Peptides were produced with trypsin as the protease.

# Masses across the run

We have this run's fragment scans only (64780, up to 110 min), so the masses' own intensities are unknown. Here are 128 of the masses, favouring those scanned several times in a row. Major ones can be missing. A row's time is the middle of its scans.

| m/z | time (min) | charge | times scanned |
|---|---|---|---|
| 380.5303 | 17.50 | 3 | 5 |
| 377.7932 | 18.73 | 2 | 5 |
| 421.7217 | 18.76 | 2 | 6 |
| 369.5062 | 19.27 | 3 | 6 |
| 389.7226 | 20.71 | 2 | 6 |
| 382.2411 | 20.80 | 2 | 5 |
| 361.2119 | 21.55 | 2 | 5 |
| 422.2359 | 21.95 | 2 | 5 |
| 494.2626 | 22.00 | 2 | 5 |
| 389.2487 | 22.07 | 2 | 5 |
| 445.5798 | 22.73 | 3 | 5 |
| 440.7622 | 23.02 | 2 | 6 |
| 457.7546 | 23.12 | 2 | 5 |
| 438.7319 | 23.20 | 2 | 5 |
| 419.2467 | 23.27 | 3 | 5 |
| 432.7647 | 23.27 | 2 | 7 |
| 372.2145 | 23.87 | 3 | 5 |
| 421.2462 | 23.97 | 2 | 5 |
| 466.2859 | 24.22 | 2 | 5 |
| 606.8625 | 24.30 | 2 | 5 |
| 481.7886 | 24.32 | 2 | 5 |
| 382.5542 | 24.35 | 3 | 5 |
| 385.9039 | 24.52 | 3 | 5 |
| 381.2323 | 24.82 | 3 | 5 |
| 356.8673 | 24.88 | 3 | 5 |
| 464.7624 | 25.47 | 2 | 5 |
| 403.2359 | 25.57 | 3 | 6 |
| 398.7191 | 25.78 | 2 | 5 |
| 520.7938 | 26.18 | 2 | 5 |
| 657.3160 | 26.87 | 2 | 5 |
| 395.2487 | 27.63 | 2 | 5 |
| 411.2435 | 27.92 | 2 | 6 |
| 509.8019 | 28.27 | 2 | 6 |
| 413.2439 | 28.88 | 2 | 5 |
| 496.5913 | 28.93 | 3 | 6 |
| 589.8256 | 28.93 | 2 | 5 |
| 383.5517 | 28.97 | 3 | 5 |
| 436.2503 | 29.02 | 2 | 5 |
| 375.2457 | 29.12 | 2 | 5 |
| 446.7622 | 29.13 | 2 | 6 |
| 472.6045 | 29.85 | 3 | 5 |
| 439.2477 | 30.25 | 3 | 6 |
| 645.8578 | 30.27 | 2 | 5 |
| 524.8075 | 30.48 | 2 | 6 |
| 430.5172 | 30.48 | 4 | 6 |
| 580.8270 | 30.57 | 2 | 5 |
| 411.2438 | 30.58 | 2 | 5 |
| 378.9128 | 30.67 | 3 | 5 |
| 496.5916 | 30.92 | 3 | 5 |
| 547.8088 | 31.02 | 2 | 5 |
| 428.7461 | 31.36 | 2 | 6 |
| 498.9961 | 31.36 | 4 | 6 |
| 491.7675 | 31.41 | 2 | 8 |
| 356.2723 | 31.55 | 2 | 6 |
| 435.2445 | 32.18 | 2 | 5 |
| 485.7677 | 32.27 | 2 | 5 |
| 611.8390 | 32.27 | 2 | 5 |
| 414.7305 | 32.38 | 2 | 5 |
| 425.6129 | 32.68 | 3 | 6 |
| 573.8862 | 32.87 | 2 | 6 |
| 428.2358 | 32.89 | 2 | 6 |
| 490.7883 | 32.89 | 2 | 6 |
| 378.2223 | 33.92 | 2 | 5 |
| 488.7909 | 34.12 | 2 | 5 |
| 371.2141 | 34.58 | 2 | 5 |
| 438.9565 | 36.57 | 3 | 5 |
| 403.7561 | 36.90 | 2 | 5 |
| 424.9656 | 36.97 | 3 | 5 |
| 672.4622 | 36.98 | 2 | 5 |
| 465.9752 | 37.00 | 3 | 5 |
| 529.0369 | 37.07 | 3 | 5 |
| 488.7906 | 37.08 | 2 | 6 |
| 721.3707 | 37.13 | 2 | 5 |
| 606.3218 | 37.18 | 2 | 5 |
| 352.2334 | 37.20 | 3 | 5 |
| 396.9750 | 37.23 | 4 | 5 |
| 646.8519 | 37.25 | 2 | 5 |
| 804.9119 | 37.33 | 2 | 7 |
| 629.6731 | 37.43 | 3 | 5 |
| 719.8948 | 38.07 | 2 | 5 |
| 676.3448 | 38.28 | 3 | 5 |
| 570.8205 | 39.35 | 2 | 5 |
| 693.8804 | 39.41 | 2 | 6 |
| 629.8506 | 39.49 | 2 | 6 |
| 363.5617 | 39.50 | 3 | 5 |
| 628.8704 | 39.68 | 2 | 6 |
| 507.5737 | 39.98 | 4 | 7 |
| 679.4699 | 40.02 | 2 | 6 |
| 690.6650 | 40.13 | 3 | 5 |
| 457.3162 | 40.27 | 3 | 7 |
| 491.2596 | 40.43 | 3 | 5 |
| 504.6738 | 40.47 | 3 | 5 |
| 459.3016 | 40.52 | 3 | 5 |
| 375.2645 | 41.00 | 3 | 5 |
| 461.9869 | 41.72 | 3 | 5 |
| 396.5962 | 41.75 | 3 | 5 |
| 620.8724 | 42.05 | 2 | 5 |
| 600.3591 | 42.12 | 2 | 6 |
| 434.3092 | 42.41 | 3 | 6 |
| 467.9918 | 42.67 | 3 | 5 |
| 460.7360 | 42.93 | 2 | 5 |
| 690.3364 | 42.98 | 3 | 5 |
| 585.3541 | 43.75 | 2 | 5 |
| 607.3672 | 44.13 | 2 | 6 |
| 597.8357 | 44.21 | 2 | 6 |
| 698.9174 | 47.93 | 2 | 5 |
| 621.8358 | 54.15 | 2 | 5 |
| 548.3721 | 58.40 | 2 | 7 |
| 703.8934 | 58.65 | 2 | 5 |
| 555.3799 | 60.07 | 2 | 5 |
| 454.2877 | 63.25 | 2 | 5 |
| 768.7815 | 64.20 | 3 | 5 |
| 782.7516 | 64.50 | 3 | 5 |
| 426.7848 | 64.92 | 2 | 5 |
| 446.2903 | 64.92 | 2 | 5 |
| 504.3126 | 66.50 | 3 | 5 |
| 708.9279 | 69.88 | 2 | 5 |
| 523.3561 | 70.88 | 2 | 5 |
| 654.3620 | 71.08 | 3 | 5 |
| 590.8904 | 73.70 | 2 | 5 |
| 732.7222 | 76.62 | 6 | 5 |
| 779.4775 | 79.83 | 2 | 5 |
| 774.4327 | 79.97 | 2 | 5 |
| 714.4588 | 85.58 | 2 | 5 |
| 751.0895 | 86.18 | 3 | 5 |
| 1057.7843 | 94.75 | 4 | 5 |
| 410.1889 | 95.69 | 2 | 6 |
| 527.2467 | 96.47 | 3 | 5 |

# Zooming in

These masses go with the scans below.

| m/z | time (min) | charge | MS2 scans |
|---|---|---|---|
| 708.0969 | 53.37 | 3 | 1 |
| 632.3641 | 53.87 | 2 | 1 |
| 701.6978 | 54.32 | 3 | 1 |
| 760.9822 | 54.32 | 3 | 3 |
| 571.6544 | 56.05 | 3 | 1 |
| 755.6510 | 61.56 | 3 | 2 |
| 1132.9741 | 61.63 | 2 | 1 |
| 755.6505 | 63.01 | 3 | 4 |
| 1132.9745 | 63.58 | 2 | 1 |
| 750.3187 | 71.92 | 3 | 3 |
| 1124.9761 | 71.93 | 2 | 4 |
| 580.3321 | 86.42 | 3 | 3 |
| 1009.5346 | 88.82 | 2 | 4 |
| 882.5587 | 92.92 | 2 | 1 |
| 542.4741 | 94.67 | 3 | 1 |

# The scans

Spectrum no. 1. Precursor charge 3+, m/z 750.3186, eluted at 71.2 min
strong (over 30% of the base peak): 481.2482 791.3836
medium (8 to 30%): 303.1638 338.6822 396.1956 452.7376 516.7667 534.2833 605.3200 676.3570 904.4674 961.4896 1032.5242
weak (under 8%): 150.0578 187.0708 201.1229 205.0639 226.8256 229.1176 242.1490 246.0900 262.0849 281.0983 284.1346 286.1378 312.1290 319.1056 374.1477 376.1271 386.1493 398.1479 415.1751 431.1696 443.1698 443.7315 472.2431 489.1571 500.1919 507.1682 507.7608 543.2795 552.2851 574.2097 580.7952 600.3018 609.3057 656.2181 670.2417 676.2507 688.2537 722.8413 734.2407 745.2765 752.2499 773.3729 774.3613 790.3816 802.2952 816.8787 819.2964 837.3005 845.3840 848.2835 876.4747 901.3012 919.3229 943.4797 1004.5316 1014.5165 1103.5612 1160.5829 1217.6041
Proposed peptide: [TMTpro]-NDAADLGAAGGMGGMGGM[Oxidation]GGMM - 0.80; [TMTpro]-NDAADLGAAGGMGGM[Oxidation]GGMGGMM - 0.10
Peak assignments under the best match: y1 150.0578, y2 281.0983, y7 656.2181, y10 901.3012, b2 534.2833, b3 605.3200, b4 676.3570, b5 791.3836, b6 904.4674, b7 961.4896, b8 1032.5242, b9 1103.5612, b10 1160.5829, b11 1217.6041, y10-CH4SO 837.3005, b5-H2O 773.3729, b5-NH3 774.3613, b7-H2O 943.4797, b8-H2O 1014.5165, a6 876.4747, a8 1004.5316, internal DA 187.0708, internal DL-CO 201.1229, internal GM[Oxidation] 205.0639, internal DL 229.1176, internal LGA 242.1490, internal GGM 246.0900, internal GGM[Oxidation] 262.0849, internal DLG 286.1378, internal GGM[Oxidation]G 319.1056

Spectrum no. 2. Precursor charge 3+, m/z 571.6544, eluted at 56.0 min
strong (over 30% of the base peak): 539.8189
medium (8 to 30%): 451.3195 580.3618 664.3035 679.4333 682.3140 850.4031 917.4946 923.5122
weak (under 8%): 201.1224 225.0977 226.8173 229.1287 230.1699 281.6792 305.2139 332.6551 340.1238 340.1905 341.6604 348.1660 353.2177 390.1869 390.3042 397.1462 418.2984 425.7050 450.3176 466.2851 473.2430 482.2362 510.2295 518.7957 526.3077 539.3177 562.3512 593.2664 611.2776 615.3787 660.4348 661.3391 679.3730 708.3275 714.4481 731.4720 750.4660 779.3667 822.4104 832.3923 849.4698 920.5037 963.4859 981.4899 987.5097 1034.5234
Proposed peptide: SHDGLTAPAIAVEK[TMTpro] - 0.99
Peak assignments: y1 451.3195, y2 580.3618, y3 679.4333, y4 750.4660, b2 225.0977, b3 340.1238, b4 397.1462, b5 510.2295, b6 611.2776, b7 682.3140, b7²⁺ 341.6604, b8 779.3667, b8²⁺ 390.1869, b9 850.4031, b9²⁺ 425.7050, b10 963.4859, b11 1034.5234, y2-H2O 562.3512, y2-H2O²⁺ 281.6792, b6-H2O 593.2664, b7-H2O 664.3035, b7-H2O²⁺ 332.6551, b9-H2O 832.3923, b10-H2O²⁺ 473.2430, a5 482.2362, a9 822.4104, internal APAI 353.2177, whole tag 305.2139

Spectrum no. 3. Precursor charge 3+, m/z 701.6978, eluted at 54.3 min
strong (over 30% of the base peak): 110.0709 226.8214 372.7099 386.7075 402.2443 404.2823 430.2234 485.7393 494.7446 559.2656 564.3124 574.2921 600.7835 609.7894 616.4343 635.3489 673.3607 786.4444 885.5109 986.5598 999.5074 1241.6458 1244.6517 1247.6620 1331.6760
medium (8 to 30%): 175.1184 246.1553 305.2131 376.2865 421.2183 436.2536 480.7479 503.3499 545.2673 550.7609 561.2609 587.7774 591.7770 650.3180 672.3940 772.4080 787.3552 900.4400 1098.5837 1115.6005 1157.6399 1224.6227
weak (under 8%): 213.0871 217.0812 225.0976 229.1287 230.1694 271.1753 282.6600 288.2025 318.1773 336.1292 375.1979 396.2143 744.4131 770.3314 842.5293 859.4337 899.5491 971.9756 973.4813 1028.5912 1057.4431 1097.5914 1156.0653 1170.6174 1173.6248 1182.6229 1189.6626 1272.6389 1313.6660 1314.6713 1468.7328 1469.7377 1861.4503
Proposed peptide: [TMTpro]-MQAHSEETVIVGDNLR - 0.99
Peak assignments: y1 175.1184, y2 288.2025, y3 402.2443, y5 574.2921, y6 673.3607, y7 786.4444, y8 885.5109, y9 986.5598, y10 1115.6005, y11 1244.6517, y12 1331.6760, y13 1468.7328, b1 436.2536, b2 564.3124, b3 635.3489, b4 772.4080, b4²⁺ 386.7075, b5 859.4337, b5²⁺ 430.2234, b6²⁺ 494.7446, b7²⁺ 559.2656, b8²⁺ 609.7894, y2-NH3 271.1753, y10-H2O 1097.5914, y10-NH3 1098.5837, y12-H2O 1313.6660, b5-H2O²⁺ 421.2183, b6-H2O²⁺ 485.7393, b8-H2O²⁺ 600.7835, b9-H2O²⁺ 650.3180, a4 744.4131, internal SE 217.0812, internal HS 225.0976, imm H 110.0709, whole tag 305.2131, y12-H2O+i 1314.6713, y13+i 1469.7377
Probable second peptide in the scan: [TMTpro]-VVLPEGEEAR, charge 2, m/z 701.90; its peaks: y2 246.1553, y3 375.1979, b2 503.3499, y5 561.2609, b3 616.4343, y7 787.3552, b5 842.5293, b6 899.5491, y8 900.4400, y9 999.5074, b7 1028.5912, b8 1157.6399

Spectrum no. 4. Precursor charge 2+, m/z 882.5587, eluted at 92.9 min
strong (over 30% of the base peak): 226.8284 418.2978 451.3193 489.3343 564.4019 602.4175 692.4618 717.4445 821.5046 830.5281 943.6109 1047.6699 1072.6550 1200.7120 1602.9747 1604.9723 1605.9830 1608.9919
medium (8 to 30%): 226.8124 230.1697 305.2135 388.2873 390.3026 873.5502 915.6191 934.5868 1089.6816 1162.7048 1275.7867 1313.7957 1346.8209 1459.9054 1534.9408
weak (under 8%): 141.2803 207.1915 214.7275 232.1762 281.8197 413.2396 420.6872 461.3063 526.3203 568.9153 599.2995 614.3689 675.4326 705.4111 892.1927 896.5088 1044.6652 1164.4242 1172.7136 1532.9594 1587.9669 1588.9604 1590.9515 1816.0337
Proposed peptide: [TMTpro]-LALDLLEQIK[TMTpro] - 0.99
Peak assignments: y1 451.3193, y2 564.4019, y3 692.4618, y4 821.5046, y5 934.5868, y6 1047.6699, y7 1162.7048, y8 1275.7867, y9 1346.8209, b1 418.2978, b2 489.3343, b3 602.4175, b4 717.4445, b5 830.5281, b6 943.6109, b7 1072.6550, b8 1200.7120, b9 1313.7957, y3-NH3 675.4326, a1 390.3026, a6 915.6191, a7 1044.6652, a8 1172.7136, parent-H2O²⁺ 873.5502, internal ALDL 413.2396, whole tag 305.2135

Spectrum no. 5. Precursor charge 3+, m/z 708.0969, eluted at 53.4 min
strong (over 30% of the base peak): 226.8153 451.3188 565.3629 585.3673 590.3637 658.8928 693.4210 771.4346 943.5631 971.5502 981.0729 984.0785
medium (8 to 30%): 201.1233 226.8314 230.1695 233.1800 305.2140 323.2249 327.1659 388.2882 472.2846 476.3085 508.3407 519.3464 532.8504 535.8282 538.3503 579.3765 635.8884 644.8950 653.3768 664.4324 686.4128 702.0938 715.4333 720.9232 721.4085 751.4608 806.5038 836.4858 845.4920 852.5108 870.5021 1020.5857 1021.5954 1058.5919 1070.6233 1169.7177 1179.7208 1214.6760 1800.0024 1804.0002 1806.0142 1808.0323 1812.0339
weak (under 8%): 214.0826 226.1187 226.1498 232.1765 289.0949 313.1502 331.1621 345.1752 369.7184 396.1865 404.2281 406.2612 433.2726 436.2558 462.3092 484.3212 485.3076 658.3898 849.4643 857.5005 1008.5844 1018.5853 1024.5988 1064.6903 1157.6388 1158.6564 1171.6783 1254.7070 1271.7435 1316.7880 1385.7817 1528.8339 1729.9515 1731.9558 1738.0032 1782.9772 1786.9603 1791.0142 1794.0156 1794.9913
Proposed peptide: [TMTpro]-MK[TMTpro]TTVTTSVGGK[TMTpro] - 0.99
Peak assignments: y1 451.3188, y2 508.3407, y3 565.3629, y4 664.4324, y5 751.4608, y6 852.5108, y10 1254.7070, b1 436.2558, b3²⁺ 485.3076, b4²⁺ 535.8282, b5 1169.7177, b5²⁺ 585.3673, b6²⁺ 635.8884, b7²⁺ 686.4128, b11²⁺ 836.4858, b3-H2O²⁺ 476.3085, b8-H2O²⁺ 720.9232, b8-NH3²⁺ 721.4085, parent-H2O³⁺ 702.0938, internal TSVG 345.1752, whole tag 305.2140

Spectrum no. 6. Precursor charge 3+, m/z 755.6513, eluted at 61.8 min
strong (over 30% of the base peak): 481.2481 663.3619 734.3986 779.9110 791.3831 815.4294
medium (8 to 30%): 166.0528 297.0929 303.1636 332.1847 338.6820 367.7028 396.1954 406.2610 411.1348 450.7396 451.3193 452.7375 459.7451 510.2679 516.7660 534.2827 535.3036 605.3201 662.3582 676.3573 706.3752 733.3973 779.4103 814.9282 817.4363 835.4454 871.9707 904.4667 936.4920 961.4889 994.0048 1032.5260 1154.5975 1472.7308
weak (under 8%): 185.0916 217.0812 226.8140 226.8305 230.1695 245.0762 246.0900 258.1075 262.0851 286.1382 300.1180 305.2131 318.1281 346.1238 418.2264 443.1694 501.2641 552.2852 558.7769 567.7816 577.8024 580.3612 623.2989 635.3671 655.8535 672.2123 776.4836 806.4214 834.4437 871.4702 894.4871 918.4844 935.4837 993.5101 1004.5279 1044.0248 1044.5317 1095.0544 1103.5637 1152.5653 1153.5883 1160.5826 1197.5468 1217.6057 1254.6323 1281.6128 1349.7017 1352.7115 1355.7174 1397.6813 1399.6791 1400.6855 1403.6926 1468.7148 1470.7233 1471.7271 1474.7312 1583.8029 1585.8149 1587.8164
Proposed peptide: [TMTpro]-NDAADLGAAGGMGGMGGM[Oxidation]GGMM[Oxidation] - 0.55; [TMTpro]-NDAADLGAAGGMGGMGGM[Oxidation]GGM[Oxidation]M - 0.20; [TMTpro]-NDAADLGAAGGMGGM[Oxidation]GGMGGMM[Oxidation] - 0.05; [TMTpro]-NDAADLGAAGGM[Oxidation]GGMGGMGGMM[Oxidation] - 0.05
Peak assignments under the best match: y1 166.0528, y2 297.0929, y4 411.1348, y7 672.2123, b2 534.2827, b3 605.3201, b4 676.3573, b5 791.3831, b6 904.4667, b7 961.4889, b8 1032.5260, b9 1103.5637, b10 1160.5826, b11 1217.6057, a8 1004.5279, internal GGM 246.0900, internal DAA 258.1075, internal GGM[Oxidation] 262.0851, internal DLG 286.1382, whole tag 305.2131
Probable second peptide in the scan: [TMTpro]-TEQATTTDELAFTRPYGEQEK[TMTpro], charge 4, m/z 756.64; its peaks: y1 451.3193, b2 535.3036, y2 580.3612, b3 663.3619, b4 734.3986, b5 835.4454, y5 894.4871, b6 936.4920, b8 1152.5653, y7 1154.5975, b9 1281.6128

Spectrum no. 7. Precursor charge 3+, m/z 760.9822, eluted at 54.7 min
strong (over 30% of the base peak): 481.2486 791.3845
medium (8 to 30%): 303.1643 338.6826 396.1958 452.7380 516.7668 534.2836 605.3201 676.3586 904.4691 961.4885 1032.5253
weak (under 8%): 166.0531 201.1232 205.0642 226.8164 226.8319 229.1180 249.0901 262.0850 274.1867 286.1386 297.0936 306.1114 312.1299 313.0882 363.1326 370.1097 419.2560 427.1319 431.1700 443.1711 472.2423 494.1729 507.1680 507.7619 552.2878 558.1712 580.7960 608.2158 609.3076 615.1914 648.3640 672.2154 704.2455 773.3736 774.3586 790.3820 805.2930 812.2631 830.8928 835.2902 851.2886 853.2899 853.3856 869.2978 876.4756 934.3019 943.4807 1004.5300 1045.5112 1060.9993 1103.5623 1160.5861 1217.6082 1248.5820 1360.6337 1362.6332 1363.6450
Proposed peptide: [TMTpro]-NDAADLGAAGGM[Oxidation]GGMGGMGGM[Dioxidation]M - 0.35; [TMTpro]-NDAADLGAAGGM[Oxidation]GGMGGMGGMM[Dioxidation] - 0.30; [TMTpro]-NDAADLGAAGGMGGM[Oxidation]GGMGGM[Dioxidation]M - 0.25
Peak assignments under the best match: y2 313.0882, y3 370.1097, y4 427.1319, y5 558.1712, y6 615.1914, y7 672.2154, b1 419.2560, b2 534.2836, b3 605.3201, b4 676.3586, b5 791.3845, b6 904.4691, b7 961.4885, b8 1032.5253, b9 1103.5623, b10 1160.5861, b11 1217.6082, b5-H2O 773.3736, b5-NH3 774.3586, b7-H2O 943.4807, a4 648.3640, a6 876.4756, a8 1004.5300, internal DL-CO 201.1232, internal GM[Oxidation] 205.0642, internal DL 229.1180, internal GGM[Oxidation] 262.0850, internal DLG 286.1386

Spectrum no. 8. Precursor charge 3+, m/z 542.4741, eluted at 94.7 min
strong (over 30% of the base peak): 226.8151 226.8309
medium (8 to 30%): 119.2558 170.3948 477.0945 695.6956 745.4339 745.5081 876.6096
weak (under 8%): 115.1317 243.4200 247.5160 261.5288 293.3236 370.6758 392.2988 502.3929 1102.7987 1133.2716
Proposed peptide: unassigned

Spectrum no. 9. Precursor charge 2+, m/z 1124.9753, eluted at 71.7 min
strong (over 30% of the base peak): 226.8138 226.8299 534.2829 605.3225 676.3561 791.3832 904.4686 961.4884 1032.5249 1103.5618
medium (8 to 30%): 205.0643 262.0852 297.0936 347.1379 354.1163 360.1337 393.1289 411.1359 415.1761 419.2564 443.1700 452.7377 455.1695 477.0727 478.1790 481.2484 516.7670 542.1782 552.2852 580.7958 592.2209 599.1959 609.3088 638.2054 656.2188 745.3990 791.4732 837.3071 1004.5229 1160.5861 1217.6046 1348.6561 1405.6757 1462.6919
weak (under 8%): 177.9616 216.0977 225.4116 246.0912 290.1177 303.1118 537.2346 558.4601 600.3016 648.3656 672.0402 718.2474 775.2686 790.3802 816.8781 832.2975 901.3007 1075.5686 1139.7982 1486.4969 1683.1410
Proposed peptide: [TMTpro]-NDAADLGAAGGMGGMGGMGGM[Oxidation]M - 0.85; [TMTpro]-NDAADLGAAGGMGGMGGMGGMM[Oxidation] - 0.10
Peak assignments under the best match: y2 297.0936, y3 354.1163, y4 411.1359, y5 542.1782, y6 599.1959, y7 656.2188, y10 901.3007, b1 419.2564, b2 534.2829, b3 605.3225, b4 676.3561, b5 791.3832, b6 904.4686, b7 961.4884, b8 1032.5249, b9 1103.5618, b10 1160.5861, b11 1217.6046, b12 1348.6561, b13 1405.6757, b14 1462.6919, y3-CH4SO 290.1177, y4-CH4SO 347.1379, y5-CH4SO 478.1790, y7-CH4SO 592.2209, y10-CH4SO 837.3071, a4 648.3656, a9 1075.5686, internal GM[Oxidation] 205.0643, internal GGM 246.0912, internal GGM[Oxidation] 262.0852, internal GGMG 303.1118

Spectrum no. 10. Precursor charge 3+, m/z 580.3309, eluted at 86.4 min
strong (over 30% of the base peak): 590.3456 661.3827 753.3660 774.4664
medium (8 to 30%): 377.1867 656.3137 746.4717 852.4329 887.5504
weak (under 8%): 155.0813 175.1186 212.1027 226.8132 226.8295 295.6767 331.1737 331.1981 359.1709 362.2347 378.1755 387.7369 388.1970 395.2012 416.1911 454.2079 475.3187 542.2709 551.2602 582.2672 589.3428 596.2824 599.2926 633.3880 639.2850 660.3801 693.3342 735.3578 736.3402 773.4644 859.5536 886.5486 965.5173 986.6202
Proposed peptide: [TMTpro]-GLDAILVPGGFGYR - 0.99
Peak assignments: y1 175.1186, y3 395.2012, y4 542.2709, y5 599.2926, y6 656.3137, y7 753.3660, y7²⁺ 377.1867, y8 852.4329, y9 965.5173, b1 362.2347, b2 475.3187, b3 590.3456, b4 661.3827, b5 774.4664, b6 887.5504, b7 986.6202, y3-NH3 378.1755, y5-NH3 582.2672, y6-NH3 639.2850, y7-NH3 736.3402, a4 633.3880, a5 746.4717, a6 859.5536, internal PG 155.0813, internal PGG 212.1027, internal PGGF 359.1709, internal PGGFG 416.1911

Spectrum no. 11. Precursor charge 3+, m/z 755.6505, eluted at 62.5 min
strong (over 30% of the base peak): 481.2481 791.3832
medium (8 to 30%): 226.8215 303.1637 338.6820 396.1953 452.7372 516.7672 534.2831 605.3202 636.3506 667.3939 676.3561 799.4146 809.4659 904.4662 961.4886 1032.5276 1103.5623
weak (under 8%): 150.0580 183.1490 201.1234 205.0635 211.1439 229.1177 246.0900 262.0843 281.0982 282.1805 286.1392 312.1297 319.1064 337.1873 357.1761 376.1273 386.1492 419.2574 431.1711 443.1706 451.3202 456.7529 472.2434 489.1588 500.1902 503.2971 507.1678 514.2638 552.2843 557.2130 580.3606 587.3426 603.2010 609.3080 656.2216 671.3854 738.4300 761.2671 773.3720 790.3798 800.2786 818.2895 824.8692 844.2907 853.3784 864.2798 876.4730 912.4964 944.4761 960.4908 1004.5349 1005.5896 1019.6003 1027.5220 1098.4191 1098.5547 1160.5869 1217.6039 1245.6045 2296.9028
Against scan 9, this peptide measures about 15.99 Da heavier. The peaks in common include that scan's b5, b6, b7, b8, b9, b10, b11 and y7.
Proposed peptide: [TMTpro]-NDAADLGAAGGM[Oxidation]GGMGGM[Oxidation]GGMM - 0.55; [TMTpro]-NDAADLGAAGGMGGM[Oxidation]GGM[Oxidation]GGMM - 0.25; [TMTpro]-NDAADLGAAGGM[Oxidation]GGM[Oxidation]GGMGGMM - 0.10
Peak assignments under the best match: y1 150.0580, y2 281.0982, y7 656.2216, b1 419.2574, b2 534.2831, b3 605.3202, b4 676.3561, b5 791.3832, b6 904.4662, b7 961.4886, b8 1032.5276, b9 1103.5623, b10 1160.5869, b11 1217.6039, b5-H2O 773.3720, a6 876.4730, a8 1004.5349, internal DL-CO 201.1234, internal GM[Oxidation] 205.0635, internal DL 229.1177, internal GGM 246.0900, internal GGM[Oxidation] 262.0843, internal DLG 286.1392, internal GGM[Oxidation]G 319.1064, internal ADLG 357.1761

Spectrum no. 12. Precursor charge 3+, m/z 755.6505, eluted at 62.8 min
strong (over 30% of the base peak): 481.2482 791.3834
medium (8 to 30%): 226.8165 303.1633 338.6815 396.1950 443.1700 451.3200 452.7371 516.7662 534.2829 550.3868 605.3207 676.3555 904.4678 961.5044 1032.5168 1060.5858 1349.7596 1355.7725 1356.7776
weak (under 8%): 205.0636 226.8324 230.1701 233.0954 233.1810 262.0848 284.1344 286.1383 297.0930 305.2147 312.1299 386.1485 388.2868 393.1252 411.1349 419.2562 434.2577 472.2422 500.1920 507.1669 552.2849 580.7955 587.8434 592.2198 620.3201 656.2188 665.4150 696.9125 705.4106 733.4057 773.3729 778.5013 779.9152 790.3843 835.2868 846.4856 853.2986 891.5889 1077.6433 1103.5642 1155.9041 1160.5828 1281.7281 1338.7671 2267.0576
Proposed peptide: [TMTpro]-NDAADLGAAGGM[Oxidation]GGMGGMGGM[Oxidation]M - 0.30; [TMTpro]-NDAADLGAAGGM[Oxidation]GGMGGMGGMM[Oxidation] - 0.25; [TMTpro]-NDAADLGAAGGMGGM[Oxidation]GGMGGM[Oxidation]M - 0.20; [TMTpro]-NDAADLGAAGGMGGM[Oxidation]GGMGGMM[Oxidation] - 0.20
Peak assignments under the best match: y2 297.0930, y4 411.1349, y7 656.2188, b1 419.2562, b2 534.2829, b3 605.3207, b4 676.3555, b5 791.3834, b6 904.4678, b8 1032.5168, b9 1103.5642, b10 1160.5828, y2-CH4SO 233.0954, y4-H2O 393.1252, y7-CH4SO 592.2198, b5-H2O 773.3729, internal GGM[Oxidation] 262.0848, internal DLG 286.1383, whole tag 305.2147
Probable second peptide in the scan: [TMTpro]-EGEIIDVK[TMTpro], charge 2, m/z 755.95; its peaks: y1 451.3200, y2 550.3868, b3 620.3201, y3 665.4150, b4 733.4057, y4 778.5013, b5 846.4856, b7 1060.5858, y7 1077.6433

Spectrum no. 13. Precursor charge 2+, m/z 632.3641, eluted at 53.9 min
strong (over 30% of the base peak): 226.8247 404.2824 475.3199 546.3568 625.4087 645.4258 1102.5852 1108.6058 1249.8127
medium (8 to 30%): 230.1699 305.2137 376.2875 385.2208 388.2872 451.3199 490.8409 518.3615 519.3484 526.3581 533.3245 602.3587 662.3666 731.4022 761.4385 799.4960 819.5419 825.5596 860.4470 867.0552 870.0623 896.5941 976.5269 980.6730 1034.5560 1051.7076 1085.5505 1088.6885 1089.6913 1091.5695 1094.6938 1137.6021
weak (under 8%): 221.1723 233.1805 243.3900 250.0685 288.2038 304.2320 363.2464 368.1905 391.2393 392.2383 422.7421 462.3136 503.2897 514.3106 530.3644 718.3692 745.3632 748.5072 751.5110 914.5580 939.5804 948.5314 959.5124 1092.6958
Proposed peptide: [TMTpro]-VEQ[Deamidated]VTNLR - 0.99
Peak assignments: y2 288.2038, y4 503.2897, y5 602.3587, y6 731.4022, y7 860.4470, b1 404.2824, b2 533.3245, b3 662.3666, b4 761.4385, b6 976.5269, y3-NH3 385.2208, a1 376.2875, a6 948.5314, whole tag 305.2137

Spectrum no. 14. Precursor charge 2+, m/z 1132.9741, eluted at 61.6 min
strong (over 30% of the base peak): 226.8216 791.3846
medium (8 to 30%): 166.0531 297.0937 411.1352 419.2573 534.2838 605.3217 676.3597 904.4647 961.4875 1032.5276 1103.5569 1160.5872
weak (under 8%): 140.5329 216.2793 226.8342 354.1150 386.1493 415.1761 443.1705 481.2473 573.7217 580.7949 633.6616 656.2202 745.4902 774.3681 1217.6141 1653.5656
Compared with scan 9, this peptide measures about 16.00 Da heavier. The peaks in common include scan 9's b8, b9, b10, b11, y2, y3, y4 and y7.
Proposed peptide: [TMTpro]-NDAADLGAAGGM[Oxidation]GGMGGMGGMM[Oxidation] - 0.50; [TMTpro]-NDAADLGAAGGMGGM[Oxidation]GGMGGMM[Oxidation] - 0.45
Peak assignments under the best match: y1 166.0531, y2 297.0937, y3 354.1150, y4 411.1352, y7 656.2202, b1 419.2573, b2 534.2838, b3 605.3217, b4 676.3597, b5 791.3846, b6 904.4647, b7 961.4875, b8 1032.5276, b9 1103.5569, b10 1160.5872, b11 1217.6141

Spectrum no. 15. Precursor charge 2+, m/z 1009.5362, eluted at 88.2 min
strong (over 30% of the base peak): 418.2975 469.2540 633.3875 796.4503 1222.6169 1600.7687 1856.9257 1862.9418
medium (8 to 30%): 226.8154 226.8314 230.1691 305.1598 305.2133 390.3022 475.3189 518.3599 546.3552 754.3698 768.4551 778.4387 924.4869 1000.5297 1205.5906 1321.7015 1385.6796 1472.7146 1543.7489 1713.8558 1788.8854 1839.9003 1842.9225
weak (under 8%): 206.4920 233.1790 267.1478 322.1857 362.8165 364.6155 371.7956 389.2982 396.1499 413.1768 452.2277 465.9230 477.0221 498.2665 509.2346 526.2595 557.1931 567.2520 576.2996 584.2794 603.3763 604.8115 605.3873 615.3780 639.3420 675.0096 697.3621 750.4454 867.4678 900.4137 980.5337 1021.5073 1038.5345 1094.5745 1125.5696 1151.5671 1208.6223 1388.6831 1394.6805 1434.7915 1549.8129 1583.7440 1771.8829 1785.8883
Proposed peptide: [TMTpro]-LGASYPSNGGIIDFFR - 0.99
Peak assignments: y2 322.1857, y3 469.2540, y4 584.2794, y5 697.3621, y7 867.4678, y8 924.4869, y9 1038.5345, y10 1125.5696, y11 1222.6169, y12 1385.6796, y13 1472.7146, y14 1543.7489, y15 1600.7687, b1 418.2975, b2 475.3189, b3 546.3552, b4 633.3875, b5 796.4503, b7 980.5337, b8 1094.5745, b10 1208.6223, b11 1321.7015, b12 1434.7915, b13 1549.8129, y2-NH3 305.1598, y3-NH3 452.2277, y4-NH3 567.2520, y9-NH3 1021.5073, y11-NH3 1205.5906, y15-NH3 1583.7440, b4-H2O 615.3780, b5-H2O 778.4387, a1 390.3022, a3 518.3599, a5 768.4551, parent-H2O²⁺ 1000.5297, internal PSNGG 413.1768, internal PSNGGI 526.2595, whole tag 305.2133

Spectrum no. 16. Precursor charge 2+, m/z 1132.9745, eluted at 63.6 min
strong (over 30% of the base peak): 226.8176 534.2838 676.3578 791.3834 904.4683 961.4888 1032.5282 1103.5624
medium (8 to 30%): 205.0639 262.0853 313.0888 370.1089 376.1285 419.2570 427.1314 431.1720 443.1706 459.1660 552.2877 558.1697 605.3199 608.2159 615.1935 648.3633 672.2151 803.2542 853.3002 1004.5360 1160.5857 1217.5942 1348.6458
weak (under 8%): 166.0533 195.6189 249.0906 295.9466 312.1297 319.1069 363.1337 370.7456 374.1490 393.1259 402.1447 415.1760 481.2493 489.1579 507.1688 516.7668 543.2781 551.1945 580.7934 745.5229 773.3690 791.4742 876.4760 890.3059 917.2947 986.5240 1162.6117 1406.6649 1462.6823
Compared with scan 9, this peptide measures about 16.00 Da heavier. The peaks in common include that scan's b5, b6, b7, b8, b9, b10, b12 and b14. Moved by the same mass: that scan's y2 to 313.0888, y3 to 370.1089, y4 to 427.1314, y5 to 558.1697, y6 to 615.1935.
Proposed peptide: [TMTpro]-NDAADLGAAGGMGGMGGMGGM[Oxidation]M[Oxidation] - 0.99
Peak assignments: y1 166.0533, y2 313.0888, y3 370.1089, y4 427.1314, y5 558.1697, y6 615.1935, y7 672.2151, y8 803.2542, y10 917.2947, b1 419.2570, b2 534.2838, b3 605.3199, b4 676.3578, b5 791.3834, b6 904.4683, b7 961.4888, b8 1032.5282, b9 1103.5624, b10 1160.5857, b12 1348.6458, b14 1462.6823, y2-CH4SO 249.0906, y4-CH4SO 363.1337, y6-CH4SO 551.1945, y7-CH4SO 608.2159, y10-CH4SO 853.3002, b5-H2O 773.3690, a4 648.3633, a6 876.4760, a8 1004.5360, internal GM[Oxidation] 205.0639, internal GGM[Oxidation] 262.0853, internal MGGM[Oxidation] 393.1259

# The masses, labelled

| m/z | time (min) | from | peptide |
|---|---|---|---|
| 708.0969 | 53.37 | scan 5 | [TMTpro]-MK[TMTpro]TTVTTSVGGK[TMTpro] |
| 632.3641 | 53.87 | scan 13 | [TMTpro]-VEQ[Deamidated]VTNLR |
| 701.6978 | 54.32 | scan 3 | [TMTpro]-MQAHSEETVIVGDNLR |
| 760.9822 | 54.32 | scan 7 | [TMTpro]-NDAADLGAAGGM[Oxidation]GGMGGMGGM[Dioxidation]M (site uncertain) |
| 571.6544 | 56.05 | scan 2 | SHDGLTAPAIAVEK[TMTpro] |
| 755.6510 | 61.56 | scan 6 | [TMTpro]-NDAADLGAAGGMGGMGGM[Oxidation]GGMM[Oxidation] (site uncertain) |
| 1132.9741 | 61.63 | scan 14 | [TMTpro]-NDAADLGAAGGM[Oxidation]GGMGGMGGMM[Oxidation] (site uncertain) |
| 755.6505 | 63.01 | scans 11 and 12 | [TMTpro]-NDAADLGAAGGM[Oxidation]GGMGGM[Oxidation]GGMM (site uncertain) |
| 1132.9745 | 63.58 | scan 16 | [TMTpro]-NDAADLGAAGGMGGMGGMGGM[Oxidation]M[Oxidation] |
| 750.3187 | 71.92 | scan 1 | [TMTpro]-NDAADLGAAGGMGGMGGM[Oxidation]GGMM (site uncertain) |
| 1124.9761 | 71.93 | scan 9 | [TMTpro]-NDAADLGAAGGMGGMGGMGGM[Oxidation]M (site uncertain) |
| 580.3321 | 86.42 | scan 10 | [TMTpro]-GLDAILVPGGFGYR |
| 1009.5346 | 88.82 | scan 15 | [TMTpro]-LGASYPSNGGIIDFFR |
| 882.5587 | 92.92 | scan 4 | [TMTpro]-LALDLLEQIK[TMTpro] |
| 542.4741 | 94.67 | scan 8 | not assigned |